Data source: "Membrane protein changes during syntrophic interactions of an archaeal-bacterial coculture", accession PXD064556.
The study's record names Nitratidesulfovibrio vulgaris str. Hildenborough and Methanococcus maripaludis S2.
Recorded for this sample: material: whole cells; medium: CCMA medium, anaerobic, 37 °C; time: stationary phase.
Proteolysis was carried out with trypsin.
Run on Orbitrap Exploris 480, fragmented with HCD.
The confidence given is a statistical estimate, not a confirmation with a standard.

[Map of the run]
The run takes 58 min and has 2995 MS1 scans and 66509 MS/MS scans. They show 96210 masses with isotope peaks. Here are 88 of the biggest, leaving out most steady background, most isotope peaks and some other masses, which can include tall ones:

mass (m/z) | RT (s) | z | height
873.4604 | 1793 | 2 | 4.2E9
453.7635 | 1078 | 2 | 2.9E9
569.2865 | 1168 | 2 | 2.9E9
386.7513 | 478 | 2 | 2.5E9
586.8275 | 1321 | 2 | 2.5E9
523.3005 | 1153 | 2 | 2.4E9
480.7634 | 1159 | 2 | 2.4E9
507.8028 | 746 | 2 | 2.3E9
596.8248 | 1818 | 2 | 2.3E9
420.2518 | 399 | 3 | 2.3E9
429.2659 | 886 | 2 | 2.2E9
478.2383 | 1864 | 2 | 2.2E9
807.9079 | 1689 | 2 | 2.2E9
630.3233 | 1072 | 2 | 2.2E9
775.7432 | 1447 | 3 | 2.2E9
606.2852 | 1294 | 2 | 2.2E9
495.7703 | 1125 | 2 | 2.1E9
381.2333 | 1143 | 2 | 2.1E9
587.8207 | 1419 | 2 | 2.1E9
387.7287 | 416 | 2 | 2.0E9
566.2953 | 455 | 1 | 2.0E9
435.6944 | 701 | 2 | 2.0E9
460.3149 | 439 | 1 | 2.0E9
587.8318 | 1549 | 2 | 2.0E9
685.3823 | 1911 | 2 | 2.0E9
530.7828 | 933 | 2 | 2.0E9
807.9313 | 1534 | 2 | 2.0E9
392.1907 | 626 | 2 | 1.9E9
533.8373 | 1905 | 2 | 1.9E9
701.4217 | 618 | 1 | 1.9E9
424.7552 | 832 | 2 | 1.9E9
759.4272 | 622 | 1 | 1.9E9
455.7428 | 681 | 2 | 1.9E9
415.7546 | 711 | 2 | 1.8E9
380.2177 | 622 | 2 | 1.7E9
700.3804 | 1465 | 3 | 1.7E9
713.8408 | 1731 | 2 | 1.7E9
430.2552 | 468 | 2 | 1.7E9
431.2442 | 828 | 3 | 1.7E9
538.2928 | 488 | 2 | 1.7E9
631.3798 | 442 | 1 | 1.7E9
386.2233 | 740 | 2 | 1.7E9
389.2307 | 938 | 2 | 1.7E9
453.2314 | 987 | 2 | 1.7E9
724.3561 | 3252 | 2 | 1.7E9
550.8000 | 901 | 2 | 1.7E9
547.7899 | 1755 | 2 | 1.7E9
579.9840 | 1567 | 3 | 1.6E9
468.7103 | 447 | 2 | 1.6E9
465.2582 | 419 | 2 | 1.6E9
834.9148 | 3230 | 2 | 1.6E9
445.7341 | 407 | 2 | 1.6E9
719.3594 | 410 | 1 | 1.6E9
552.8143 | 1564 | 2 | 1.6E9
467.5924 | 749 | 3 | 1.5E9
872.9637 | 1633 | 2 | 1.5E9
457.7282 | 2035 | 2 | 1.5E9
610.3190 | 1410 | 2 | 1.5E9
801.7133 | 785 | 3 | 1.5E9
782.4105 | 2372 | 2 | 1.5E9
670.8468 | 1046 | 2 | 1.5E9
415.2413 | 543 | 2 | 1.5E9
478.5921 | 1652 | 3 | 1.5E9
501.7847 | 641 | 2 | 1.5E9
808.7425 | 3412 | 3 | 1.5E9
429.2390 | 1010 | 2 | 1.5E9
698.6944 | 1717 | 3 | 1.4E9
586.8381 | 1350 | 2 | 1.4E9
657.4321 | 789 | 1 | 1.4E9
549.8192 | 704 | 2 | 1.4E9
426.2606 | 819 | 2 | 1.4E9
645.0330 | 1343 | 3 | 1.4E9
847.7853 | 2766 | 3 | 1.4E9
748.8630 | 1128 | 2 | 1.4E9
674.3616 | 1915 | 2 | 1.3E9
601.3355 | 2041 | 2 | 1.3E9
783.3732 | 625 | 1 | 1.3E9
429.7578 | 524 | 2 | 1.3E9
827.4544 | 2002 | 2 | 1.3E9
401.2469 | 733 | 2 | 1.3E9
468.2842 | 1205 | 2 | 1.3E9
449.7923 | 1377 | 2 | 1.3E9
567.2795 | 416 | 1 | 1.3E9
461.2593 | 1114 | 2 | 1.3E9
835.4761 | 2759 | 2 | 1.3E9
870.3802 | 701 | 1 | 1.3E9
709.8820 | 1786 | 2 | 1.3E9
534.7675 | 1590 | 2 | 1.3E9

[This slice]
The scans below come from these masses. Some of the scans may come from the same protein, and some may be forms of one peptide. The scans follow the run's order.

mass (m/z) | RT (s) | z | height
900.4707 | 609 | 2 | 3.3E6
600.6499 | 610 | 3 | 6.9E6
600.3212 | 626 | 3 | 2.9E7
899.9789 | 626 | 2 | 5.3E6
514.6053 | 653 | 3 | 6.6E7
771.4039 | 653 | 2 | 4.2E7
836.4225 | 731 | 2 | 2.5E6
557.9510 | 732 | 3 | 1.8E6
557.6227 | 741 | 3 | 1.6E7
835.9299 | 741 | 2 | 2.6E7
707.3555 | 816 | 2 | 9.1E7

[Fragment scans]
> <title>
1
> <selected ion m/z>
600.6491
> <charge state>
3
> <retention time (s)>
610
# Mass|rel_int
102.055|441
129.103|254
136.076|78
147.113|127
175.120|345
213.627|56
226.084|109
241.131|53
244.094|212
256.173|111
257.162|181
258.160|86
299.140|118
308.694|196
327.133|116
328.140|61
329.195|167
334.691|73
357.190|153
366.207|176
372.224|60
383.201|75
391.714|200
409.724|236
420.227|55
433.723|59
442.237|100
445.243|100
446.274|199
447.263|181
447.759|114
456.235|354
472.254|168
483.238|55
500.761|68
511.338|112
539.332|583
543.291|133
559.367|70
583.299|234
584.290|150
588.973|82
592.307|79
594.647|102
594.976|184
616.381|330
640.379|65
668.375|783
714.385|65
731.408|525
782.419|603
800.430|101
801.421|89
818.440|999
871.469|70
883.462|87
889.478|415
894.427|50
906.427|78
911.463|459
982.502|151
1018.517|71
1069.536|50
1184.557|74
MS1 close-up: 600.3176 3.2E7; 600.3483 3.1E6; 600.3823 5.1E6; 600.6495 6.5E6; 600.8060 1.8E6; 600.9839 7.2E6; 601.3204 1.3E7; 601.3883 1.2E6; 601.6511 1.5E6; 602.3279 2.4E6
Likeliest peptide: TRAPIENEASN[+0.9840]GLGNKK (confidence 99%)
Protein: Peptidyl-prolyl cis-trans isomerase (ppiB-2, Q72AW7, Nitratidesulfovibrio vulgaris)
Fragment assignments: y1 = 147.113, y4 = 446.274, y6 = 616.381, y6++ = 308.694, y7 = 731.408, y7++ = 366.207, y8 = 818.440, y8++ = 409.724, y9 = 889.478, y9++ = 445.243, y10 = 1018.517, b2 = 258.160, b3 = 329.195, b4++ = 213.627, b5 = 539.332, b6 = 668.375, b6++ = 334.691, b7 = 782.419, b7++ = 391.714, b8 = 911.463, b8++ = 456.235, b9 = 982.502, b10 = 1069.536, b11 = 1184.557, y1-H2O = 129.103, y3-NH3 = 372.224, y7-NH3 = 714.385, y8-H2O = 800.430, y8-NH3 = 801.421, y9-H2O = 871.469, y10-H2O++ = 500.761, b2-NH3 = 241.131, b7-NH3++ = 383.201, b9-NH3++ = 483.238, a5 = 511.338, a6 = 640.379, a8 = 883.462, p-H2O+++ = 594.647, p-NH3+++ = 594.976, internal EN-H2O = 226.084, internal EN = 244.094, Imm-E = 102.055

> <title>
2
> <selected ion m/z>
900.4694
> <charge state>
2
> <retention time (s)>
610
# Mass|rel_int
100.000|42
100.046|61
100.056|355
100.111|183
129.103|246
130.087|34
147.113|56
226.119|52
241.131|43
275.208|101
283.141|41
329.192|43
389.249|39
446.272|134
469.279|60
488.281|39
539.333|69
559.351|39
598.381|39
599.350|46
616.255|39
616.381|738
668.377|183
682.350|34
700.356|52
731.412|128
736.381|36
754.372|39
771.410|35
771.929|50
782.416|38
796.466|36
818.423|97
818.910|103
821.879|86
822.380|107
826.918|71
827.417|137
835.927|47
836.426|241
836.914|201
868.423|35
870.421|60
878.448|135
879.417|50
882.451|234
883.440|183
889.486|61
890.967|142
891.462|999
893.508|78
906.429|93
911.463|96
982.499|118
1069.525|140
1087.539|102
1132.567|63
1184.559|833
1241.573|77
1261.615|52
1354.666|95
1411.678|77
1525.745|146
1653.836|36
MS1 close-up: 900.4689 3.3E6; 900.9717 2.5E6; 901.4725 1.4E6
Same neutral mass as scan 1, at another charge and at about the same time. Recurring here: scan 1's b10, b11, y1, y4, y6, y7, y8 and y9.
Likeliest peptide: TRAPIENEASN[+0.9840]GLGNKK (confidence 99%)
Protein: Peptidyl-prolyl cis-trans isomerase (ppiB-2, Q72AW7, Nitratidesulfovibrio vulgaris)
Fragment assignments: y1 = 147.113, y2 = 275.208, y3 = 389.249, y4 = 446.272, y5 = 559.351, y6 = 616.381, y7 = 731.412, y8 = 818.423, y9 = 889.486, y11 = 1132.567, y12 = 1261.615, y14++ = 736.381, b3 = 329.192, b5 = 539.333, b6 = 668.377, b7 = 782.416, b8 = 911.463, b9 = 982.499, b10 = 1069.525, b11 = 1184.559, b12 = 1241.573, b13 = 1354.666, b14 = 1411.678, b15 = 1525.745, b16 = 1653.836, b16++ = 827.417, y1-H2O = 129.103, y1-NH3 = 130.087, y6-NH3 = 599.350, b2-NH3 = 241.131, b15-H2O++ = 754.372, b16-NH3++ = 818.910, p-H2O++ = 891.462

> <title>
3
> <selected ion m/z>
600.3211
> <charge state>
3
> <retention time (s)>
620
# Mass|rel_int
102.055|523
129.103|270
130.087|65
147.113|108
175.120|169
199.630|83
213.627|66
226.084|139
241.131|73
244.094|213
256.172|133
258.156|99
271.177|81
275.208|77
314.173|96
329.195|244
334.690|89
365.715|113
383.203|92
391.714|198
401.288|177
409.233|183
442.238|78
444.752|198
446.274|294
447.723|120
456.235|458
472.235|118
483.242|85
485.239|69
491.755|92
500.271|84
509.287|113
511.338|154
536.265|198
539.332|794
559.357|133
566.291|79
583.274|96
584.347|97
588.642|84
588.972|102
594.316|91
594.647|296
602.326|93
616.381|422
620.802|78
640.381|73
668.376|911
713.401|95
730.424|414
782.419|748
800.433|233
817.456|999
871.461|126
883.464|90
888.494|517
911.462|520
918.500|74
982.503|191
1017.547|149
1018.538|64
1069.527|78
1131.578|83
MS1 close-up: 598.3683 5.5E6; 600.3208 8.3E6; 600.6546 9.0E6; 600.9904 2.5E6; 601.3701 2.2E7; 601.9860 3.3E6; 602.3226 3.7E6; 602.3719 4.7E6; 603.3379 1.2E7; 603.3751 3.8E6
Compared with scan 2, the neutral mass is about 0.98 Da lighter. Recurring here: scan 2's b8, b9, b10, y1, y2, y4, y5 and y6. Moved by the same mass: scan 2's y7 to 730.424, y8 to 817.456, y9 to 888.494, y11 to 1131.578.
Likeliest peptide: TRAPIENEASNGLGNKK (confidence 99%)
Protein: Peptidyl-prolyl cis-trans isomerase (ppiB-2, Q72AW7, Nitratidesulfovibrio vulgaris)
Fragment assignments: y1 = 147.113, y2 = 275.208, y4 = 446.274, y5 = 559.357, y6 = 616.381, y7 = 730.424, y7++ = 365.715, y8 = 817.456, y8++ = 409.233, y9 = 888.494, y9++ = 444.752, y11 = 1131.578, y11++ = 566.291, b2 = 258.156, b3 = 329.195, b4++ = 213.627, b5 = 539.332, b6 = 668.376, b6++ = 334.690, b7 = 782.419, b7++ = 391.714, b8 = 911.462, b8++ = 456.235, b9 = 982.503, b9++ = 491.755, b10 = 1069.527, b12++ = 620.802, y1-H2O = 129.103, y1-NH3 = 130.087, y7-NH3 = 713.401, y8-NH3 = 800.433, y9-NH3 = 871.461, y10-H2O++ = 500.271, b2-NH3 = 241.131, b7-NH3++ = 383.203, b8-NH3++ = 447.723, b9-NH3++ = 483.242, a5 = 511.338, a6 = 640.381, a8 = 883.464, p-H2O+++ = 594.316, p-NH3+++ = 594.647, internal EN-H2O = 226.084, internal EN = 244.094, internal PIENE = 583.274, Imm-E = 102.055

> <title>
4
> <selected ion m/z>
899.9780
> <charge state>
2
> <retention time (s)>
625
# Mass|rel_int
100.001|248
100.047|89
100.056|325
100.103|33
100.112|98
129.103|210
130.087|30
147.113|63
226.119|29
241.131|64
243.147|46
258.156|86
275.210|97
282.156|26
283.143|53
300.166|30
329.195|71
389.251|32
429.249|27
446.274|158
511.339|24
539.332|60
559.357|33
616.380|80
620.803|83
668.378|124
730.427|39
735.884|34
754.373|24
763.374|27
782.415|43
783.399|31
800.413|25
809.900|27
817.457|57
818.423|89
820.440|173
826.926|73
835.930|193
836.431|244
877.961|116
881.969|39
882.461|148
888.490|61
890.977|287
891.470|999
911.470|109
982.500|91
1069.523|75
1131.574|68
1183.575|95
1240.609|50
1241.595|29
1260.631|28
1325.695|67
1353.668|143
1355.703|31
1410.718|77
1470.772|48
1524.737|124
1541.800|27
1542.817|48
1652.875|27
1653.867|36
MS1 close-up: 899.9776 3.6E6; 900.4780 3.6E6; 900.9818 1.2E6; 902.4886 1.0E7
The same neutral mass as scan 3, at another charge and at about the same time. Recurring here: that scan's y2, y4, y5, y6, y7, y8, y9 and y11.
Likeliest peptide: TRAPIENEASNGLGNKK (confidence 99%)
Protein: Peptidyl-prolyl cis-trans isomerase (ppiB-2, Q72AW7, Nitratidesulfovibrio vulgaris)
Fragment assignments: y1 = 147.113, y2 = 275.210, y3 = 389.251, y4 = 446.274, y5 = 559.357, y6 = 616.380, y7 = 730.427, y8 = 817.457, y9 = 888.490, y11 = 1131.574, y12 = 1260.631, y14 = 1470.772, y14++ = 735.884, y15 = 1541.800, b2 = 258.156, b3 = 329.195, b5 = 539.332, b6 = 668.378, b7 = 782.415, b8 = 911.470, b9 = 982.500, b10 = 1069.523, b11 = 1183.575, b12 = 1240.609, b12++ = 620.803, b13 = 1353.668, b14 = 1410.718, b15 = 1524.737, b16++ = 826.926, y1-H2O = 129.103, y1-NH3 = 130.087, y4-NH3 = 429.249, y8-NH3 = 800.413, y13-H2O = 1355.703, b2-NH3 = 241.131, b15-NH3++ = 754.373, b16-NH3++ = 818.423, a5 = 511.339, a13 = 1325.695, p-H2O++ = 890.977, p-NH3++ = 891.470, internal NK = 243.147, internal GNK = 300.166

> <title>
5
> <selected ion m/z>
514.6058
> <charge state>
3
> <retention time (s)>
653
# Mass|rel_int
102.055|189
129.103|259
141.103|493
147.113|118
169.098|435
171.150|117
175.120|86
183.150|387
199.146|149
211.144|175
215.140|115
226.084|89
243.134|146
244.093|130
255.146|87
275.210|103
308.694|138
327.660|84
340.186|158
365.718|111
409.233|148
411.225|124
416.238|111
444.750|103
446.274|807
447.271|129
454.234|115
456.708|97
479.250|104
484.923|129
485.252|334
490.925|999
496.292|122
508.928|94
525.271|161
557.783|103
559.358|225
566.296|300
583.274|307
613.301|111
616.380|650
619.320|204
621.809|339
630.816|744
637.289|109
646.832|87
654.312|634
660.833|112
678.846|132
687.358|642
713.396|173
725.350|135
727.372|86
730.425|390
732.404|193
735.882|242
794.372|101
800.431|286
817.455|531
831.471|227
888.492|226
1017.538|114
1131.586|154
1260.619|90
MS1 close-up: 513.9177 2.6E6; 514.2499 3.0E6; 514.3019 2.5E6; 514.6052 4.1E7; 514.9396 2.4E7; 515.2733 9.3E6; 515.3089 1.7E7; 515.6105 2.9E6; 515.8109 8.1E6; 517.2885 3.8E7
Relative to scan 4, this peptide measures about 257.15 Da lighter. Recurring here: that scan's y5, y6, y7, y8, y9, y11, y12 and y14++. Moved by the same mass: that scan's b6 to 411.225 (b4 here), b7 to 525.271 (b5 here), b8 to 654.312 (b6 here), b9 to 725.350 (b7 here).
Likeliest peptide: APIENEASNGLGNKK (confidence 99%)
Protein: Peptidyl-prolyl cis-trans isomerase (ppiB-2, Q72AW7, Nitratidesulfovibrio vulgaris)
Fragment assignments: y1 = 147.113, y2 = 275.210, y4 = 446.274, y5 = 559.358, y6 = 616.380, y6++ = 308.694, y7 = 730.425, y7++ = 365.718, y8 = 817.455, y8++ = 409.233, y9 = 888.492, y9++ = 444.750, y10 = 1017.538, y11 = 1131.586, y11++ = 566.296, y12 = 1260.619, y12++ = 630.816, y13++ = 687.358, y14++ = 735.882, y14+++ = 490.925, b2 = 169.098, b4 = 411.225, b5 = 525.271, b6 = 654.312, b7 = 725.350, y1-H2O = 129.103, y7-NH3 = 713.396, y8-NH3 = 800.431, y11-NH3++ = 557.783, y12-H2O++ = 621.809, y13-NH3++ = 678.846, y14-NH3++ = 727.372, b6-NH3 = 637.289, b8-H2O = 794.372, a2 = 141.103, p-NH3+++ = 508.928, internal PI-CO = 183.150, internal PI = 211.144, internal IE-CO = 215.140, internal EN-H2O = 226.084, internal IE = 243.134, internal EN = 244.093, internal PIE = 340.186, internal PIEN = 454.234, internal PIENE = 583.274, Imm-E = 102.055
Another precursor seems to contribute: VVVLGDGSKR (2+), giving y1 = 175.120, b2 = 199.146, y4 = 447.271, y6 = 619.320, y7 = 732.404, y8 = 831.471

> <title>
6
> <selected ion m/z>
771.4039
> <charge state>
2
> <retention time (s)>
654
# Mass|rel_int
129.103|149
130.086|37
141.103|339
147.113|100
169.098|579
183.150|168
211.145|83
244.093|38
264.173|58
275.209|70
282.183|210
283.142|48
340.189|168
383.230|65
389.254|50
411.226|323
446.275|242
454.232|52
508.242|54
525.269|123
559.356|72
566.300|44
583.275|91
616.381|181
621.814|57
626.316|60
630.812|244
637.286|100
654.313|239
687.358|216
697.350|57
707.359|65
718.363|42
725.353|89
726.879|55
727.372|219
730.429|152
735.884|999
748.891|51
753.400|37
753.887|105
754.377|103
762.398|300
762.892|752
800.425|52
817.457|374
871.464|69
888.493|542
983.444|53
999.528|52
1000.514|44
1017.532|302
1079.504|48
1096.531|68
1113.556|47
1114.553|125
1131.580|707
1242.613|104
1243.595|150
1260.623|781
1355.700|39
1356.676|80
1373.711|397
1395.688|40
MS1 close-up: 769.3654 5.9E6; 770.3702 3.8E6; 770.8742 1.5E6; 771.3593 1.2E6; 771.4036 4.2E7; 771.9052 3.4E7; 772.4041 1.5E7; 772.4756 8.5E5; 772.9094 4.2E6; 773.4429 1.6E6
Same neutral mass as scan 5, at another charge and at about the same time. The peaks in common include scan 5's y8, y9, y10, y11, y12, y12++, y13++ and y14++.
Likeliest peptide: APIENEASNGLGNKK (confidence 99%)
Protein: Peptidyl-prolyl cis-trans isomerase (ppiB-2, Q72AW7, Nitratidesulfovibrio vulgaris)
Fragment assignments: y1 = 147.113, y2 = 275.209, y3 = 389.254, y4 = 446.275, y5 = 559.356, y6 = 616.381, y7 = 730.429, y8 = 817.457, y9 = 888.493, y10 = 1017.532, y11 = 1131.580, y12 = 1260.623, y12++ = 630.812, y13 = 1373.711, y13++ = 687.358, y14++ = 735.884, b2 = 169.098, b3 = 282.183, b4 = 411.226, b5 = 525.269, b6 = 654.313, b7 = 725.353, b10 = 983.444, b11 = 1096.531, b14 = 1395.688, y1-H2O = 129.103, y1-NH3 = 130.086, y8-NH3 = 800.425, y9-NH3 = 871.464, y10-H2O = 999.528, y10-NH3 = 1000.514, y11-NH3 = 1114.553, y12-H2O = 1242.613, y12-NH3 = 1243.595, y12-H2O++ = 621.814, y13-H2O = 1355.700, y13-NH3 = 1356.676, y14-H2O++ = 726.879, y14-NH3++ = 727.372, b3-H2O = 264.173, b5-NH3 = 508.242, b6-NH3 = 637.286, b11-NH3 = 1079.504, a2 = 141.103, a4 = 383.230, a6 = 626.316, a7 = 697.350, p-H2O++ = 762.398, p-NH3++ = 762.892, internal PI-CO = 183.150, internal PI = 211.145, internal EN = 244.093, internal PIE = 340.189, internal PIEN = 454.232, internal PIENE = 583.275

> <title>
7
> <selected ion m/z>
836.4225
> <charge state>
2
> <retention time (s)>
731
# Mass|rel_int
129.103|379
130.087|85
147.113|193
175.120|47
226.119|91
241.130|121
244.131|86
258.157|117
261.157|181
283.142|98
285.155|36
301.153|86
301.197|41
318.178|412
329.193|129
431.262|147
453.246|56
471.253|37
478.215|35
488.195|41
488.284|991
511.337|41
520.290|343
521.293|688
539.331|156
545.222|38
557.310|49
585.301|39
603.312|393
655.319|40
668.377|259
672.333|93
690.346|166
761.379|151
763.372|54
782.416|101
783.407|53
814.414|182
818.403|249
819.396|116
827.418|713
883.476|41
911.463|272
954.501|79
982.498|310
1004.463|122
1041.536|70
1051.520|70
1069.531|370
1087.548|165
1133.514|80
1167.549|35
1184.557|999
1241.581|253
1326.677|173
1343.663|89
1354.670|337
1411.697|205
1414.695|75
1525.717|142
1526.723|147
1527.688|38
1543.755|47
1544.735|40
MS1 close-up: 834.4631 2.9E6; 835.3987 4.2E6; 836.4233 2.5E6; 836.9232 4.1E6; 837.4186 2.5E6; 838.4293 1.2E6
Against scan 2, the neutral mass is about 128.09 Da lighter. The peaks in common include that scan's b9, b10, b11, b12, b13, b14, b15 and y1. Moved by the same mass, divided by the ion's charge: scan 2's b16++ to 763.372 (b15++ here), y3 to 261.157 (y2 here), y4 to 318.178 (y3 here), y5 to 431.262 (y4 here), y6 to 488.284 (y5 here).
Likeliest peptide: TRAPIENEASN[+0.9840]GLGNK (confidence 99%)
Protein: Peptidyl-prolyl cis-trans isomerase (ppiB-2, Q72AW7, Nitratidesulfovibrio vulgaris)
Fragment assignments: y1 = 147.113, y2 = 261.157, y3 = 318.178, y4 = 431.262, y5 = 488.284, y6 = 603.312, y7 = 690.346, y8 = 761.379, y10 = 1004.463, y11 = 1133.514, y13 = 1343.663, y13++ = 672.333, y14 = 1414.695, b2 = 258.157, b3 = 329.193, b5 = 539.331, b6 = 668.377, b7 = 782.416, b8 = 911.463, b9 = 982.498, b10 = 1069.531, b11 = 1184.557, b12 = 1241.581, b13 = 1354.670, b14 = 1411.697, b15 = 1525.717, b15++ = 763.372, y1-H2O = 129.103, y1-NH3 = 130.087, y2-NH3 = 244.131, y3-NH3 = 301.153, y5-NH3 = 471.253, b2-NH3 = 241.130, b10-H2O = 1051.520, b11-NH3 = 1167.549, a3 = 301.197, a5 = 511.337, a9 = 954.501, a10 = 1041.536, a13 = 1326.677, p-H2O++ = 827.418, internal LGN = 285.155, b15 isotope = 1526.723

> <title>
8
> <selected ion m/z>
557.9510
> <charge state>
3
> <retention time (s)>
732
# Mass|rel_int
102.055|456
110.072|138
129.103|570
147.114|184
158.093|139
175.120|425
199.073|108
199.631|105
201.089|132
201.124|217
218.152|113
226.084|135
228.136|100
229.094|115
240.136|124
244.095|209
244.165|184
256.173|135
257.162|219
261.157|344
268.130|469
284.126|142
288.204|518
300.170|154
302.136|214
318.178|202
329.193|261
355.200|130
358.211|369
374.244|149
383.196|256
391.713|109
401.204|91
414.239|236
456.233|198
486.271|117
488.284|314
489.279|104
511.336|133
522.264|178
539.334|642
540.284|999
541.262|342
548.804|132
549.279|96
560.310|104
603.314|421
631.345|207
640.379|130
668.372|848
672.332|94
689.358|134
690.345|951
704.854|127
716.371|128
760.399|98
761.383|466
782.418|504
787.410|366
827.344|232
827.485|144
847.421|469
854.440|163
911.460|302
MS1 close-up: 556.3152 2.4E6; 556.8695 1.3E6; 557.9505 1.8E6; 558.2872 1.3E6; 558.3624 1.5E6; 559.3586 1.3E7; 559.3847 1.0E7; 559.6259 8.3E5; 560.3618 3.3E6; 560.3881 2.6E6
Same neutral mass as scan 7, in a different charge state and at about the same time. The peaks in common include scan 7's y1, y2, y3, y5, y6, y7, y8 and y13++.
Likeliest peptide: TRAPIENEASN[+0.9840]GLGNK (confidence 99%)
Protein: Peptidyl-prolyl cis-trans isomerase (ppiB-2, Q72AW7, Nitratidesulfovibrio vulgaris)
Fragment assignments: y1 = 147.114, y2 = 261.157, y3 = 318.178, y5 = 488.284, y6 = 603.314, y7 = 690.345, y8 = 761.383, y13++ = 672.332, b3 = 329.193, b5 = 539.334, b6 = 668.372, b7 = 782.418, b7++ = 391.713, b8 = 911.460, b8++ = 456.233, y1-H2O = 129.103, y3-H2O = 300.170, y4-NH3 = 414.239, b7-NH3++ = 383.196, a5 = 511.336, a6 = 640.379, internal GLG = 228.136, Imm-E = 102.055

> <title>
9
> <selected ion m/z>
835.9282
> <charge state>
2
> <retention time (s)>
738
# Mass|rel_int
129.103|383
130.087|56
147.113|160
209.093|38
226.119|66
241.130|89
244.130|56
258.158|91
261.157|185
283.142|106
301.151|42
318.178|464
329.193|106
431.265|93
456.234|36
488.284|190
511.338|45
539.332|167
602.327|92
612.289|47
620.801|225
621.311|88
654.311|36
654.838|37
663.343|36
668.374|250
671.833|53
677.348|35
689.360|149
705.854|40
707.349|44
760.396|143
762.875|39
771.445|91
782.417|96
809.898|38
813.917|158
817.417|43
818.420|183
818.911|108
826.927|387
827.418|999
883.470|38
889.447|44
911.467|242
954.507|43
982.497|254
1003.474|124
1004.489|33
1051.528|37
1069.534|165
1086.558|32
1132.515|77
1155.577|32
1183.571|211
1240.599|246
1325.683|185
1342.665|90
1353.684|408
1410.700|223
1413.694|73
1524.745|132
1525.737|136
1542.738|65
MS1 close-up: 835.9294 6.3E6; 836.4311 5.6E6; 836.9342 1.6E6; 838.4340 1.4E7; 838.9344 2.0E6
Compared with scan 7, the neutral mass is about 0.99 Da lighter. Recurring here: that scan's b8, b9, b10, y1, y2, y3, y4 and y5. Moved by the same mass: scan 7's b11 to 1183.571, b12 to 1240.599, b13 to 1353.684, b14 to 1410.700, b15 to 1524.745.
Likeliest peptide: TRAPIENEASNGLGNK (confidence 99%)
Protein: Peptidyl-prolyl cis-trans isomerase (ppiB-2, Q72AW7, Nitratidesulfovibrio vulgaris)
Fragment assignments: y1 = 147.113, y2 = 261.157, y3 = 318.178, y4 = 431.265, y5 = 488.284, y6 = 602.327, y7 = 689.360, y8 = 760.396, y9 = 889.447, y10 = 1003.474, y13 = 1342.665, y13++ = 671.833, y14 = 1413.694, y14++ = 707.349, b2 = 258.158, b3 = 329.193, b5 = 539.332, b6 = 668.374, b7 = 782.417, b8 = 911.467, b8++ = 456.234, b9 = 982.497, b10 = 1069.534, b11 = 1183.571, b12 = 1240.599, b12++ = 620.801, b13 = 1353.684, b13++ = 677.348, b14 = 1410.700, b14++ = 705.854, b15 = 1524.745, b15++ = 762.875, y1-H2O = 129.103, y1-NH3 = 130.087, y2-NH3 = 244.130, y3-NH3 = 301.151, b2-NH3 = 241.130, b10-H2O = 1051.528, b12-NH3++ = 612.289, a5 = 511.338, a8 = 883.470, a9 = 954.507, a11 = 1155.577, a13 = 1325.683, p-H2O++ = 826.927, p-NH3++ = 827.418, internal PIENEA = 654.311, b15 isotope = 1525.737

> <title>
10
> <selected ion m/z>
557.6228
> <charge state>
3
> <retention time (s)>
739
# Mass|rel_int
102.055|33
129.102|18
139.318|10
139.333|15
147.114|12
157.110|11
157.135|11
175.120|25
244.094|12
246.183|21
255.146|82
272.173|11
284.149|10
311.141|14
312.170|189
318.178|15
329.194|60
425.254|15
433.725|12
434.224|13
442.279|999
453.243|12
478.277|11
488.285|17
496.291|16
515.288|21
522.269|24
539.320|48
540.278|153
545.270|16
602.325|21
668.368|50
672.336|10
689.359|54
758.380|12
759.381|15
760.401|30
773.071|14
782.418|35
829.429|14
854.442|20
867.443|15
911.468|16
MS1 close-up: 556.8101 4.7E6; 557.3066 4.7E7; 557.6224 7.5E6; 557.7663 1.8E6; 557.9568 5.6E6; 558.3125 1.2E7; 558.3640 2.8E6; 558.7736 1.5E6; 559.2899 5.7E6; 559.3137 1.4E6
The same neutral mass as scan 9, at another charge and at about the same time. Recurring here: that scan's b7, b8, y1, y3, y5, y6, y7 and y8.
Likeliest peptide: TRAPIENEASNGLGNK (confidence 98%)
Protein: Peptidyl-prolyl cis-trans isomerase (ppiB-2, Q72AW7, Nitratidesulfovibrio vulgaris)
Fragment assignments: y1 = 147.114, y3 = 318.178, y5 = 488.285, y6 = 602.325, y7 = 689.359, y8 = 760.401, b3 = 329.194, b5 = 539.320, b6 = 668.368, b7 = 782.418, b8 = 911.468, y1-H2O = 129.102, y7-NH3 = 672.336, b3-NH3 = 312.170, Imm-E = 102.055

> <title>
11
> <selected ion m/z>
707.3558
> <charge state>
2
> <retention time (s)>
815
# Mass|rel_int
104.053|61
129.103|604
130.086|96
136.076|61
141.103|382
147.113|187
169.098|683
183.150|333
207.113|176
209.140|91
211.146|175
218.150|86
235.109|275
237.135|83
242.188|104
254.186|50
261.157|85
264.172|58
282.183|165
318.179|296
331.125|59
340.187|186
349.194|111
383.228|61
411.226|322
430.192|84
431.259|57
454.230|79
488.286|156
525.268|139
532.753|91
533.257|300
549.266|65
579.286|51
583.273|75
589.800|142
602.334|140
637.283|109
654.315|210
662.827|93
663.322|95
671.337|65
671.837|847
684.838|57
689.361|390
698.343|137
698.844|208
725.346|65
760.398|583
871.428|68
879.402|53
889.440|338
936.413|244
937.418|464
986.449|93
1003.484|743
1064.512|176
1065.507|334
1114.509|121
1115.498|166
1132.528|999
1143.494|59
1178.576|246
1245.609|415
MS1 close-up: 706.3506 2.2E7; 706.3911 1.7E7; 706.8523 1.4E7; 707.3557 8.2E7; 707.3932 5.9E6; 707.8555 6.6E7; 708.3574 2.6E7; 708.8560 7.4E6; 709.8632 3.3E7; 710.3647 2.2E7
Against scan 6, the neutral mass is about 128.10 Da lighter. Recurring here: scan 6's b2, b3, b4, b5, b6, b7 and y1. Moved by the same mass: scan 6's y3 to 261.157 (y2 here), y4 to 318.179 (y3 here), y5 to 431.259 (y4 here), y6 to 488.286 (y5 here), y7 to 602.334 (y6 here).
Likeliest peptide: APIENEASNGLGNK (confidence 99%)
Protein: Peptidyl-prolyl cis-trans isomerase (ppiB-2, Q72AW7, Nitratidesulfovibrio vulgaris)
Fragment assignments: y1 = 147.113, y2 = 261.157, y3 = 318.179, y4 = 431.259, y5 = 488.286, y6 = 602.334, y7 = 689.361, y8 = 760.398, y9 = 889.440, y10 = 1003.484, y11 = 1132.528, y12 = 1245.609, y13++ = 671.837, b2 = 169.098, b3 = 282.183, b4 = 411.226, b5 = 525.268, b6 = 654.315, b7 = 725.346, y1-H2O = 129.103, y1-NH3 = 130.086, y9-H2O = 871.428, y11-H2O = 1114.509, y11-NH3 = 1115.498, y13-H2O++ = 662.827, y13-NH3++ = 663.322, b3-H2O = 264.172, b6-NH3 = 637.283, a2 = 141.103, a3 = 254.186, a4 = 383.228, p-H2O++ = 698.343, p-NH3++ = 698.844, internal PI-CO = 183.150, internal PI = 211.146, internal PIE = 340.187, internal PIEN = 454.230, internal PIENE = 583.273

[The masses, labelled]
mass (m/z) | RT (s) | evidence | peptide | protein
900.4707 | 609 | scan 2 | TRAPIENEASN[+0.9840]GLGNKK | ppiB-2
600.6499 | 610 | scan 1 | TRAPIENEASN[+0.9840]GLGNKK | ppiB-2
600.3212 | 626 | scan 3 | TRAPIENEASNGLGNKK | ppiB-2
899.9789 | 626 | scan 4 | TRAPIENEASNGLGNKK | ppiB-2
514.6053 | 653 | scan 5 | APIENEASNGLGNKK | ppiB-2
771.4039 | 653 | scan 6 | APIENEASNGLGNKK | ppiB-2
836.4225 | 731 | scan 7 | TRAPIENEASN[+0.9840]GLGNK | ppiB-2
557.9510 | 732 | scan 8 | TRAPIENEASN[+0.9840]GLGNK | ppiB-2
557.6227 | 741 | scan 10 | TRAPIENEASNGLGNK | ppiB-2
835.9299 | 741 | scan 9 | TRAPIENEASNGLGNK | ppiB-2
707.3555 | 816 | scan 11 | APIENEASNGLGNK | ppiB-2

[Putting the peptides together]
- Scans 1, 2, 3, 4, 5, 6, 7, 8, 9, 10 and 11: 4 peptides of Peptidyl-prolyl cis-trans isomerase (ppiB-2, Q72AW7, Nitratidesulfovibrio vulgaris). These scans cover residues 64-80 of its 164 residues.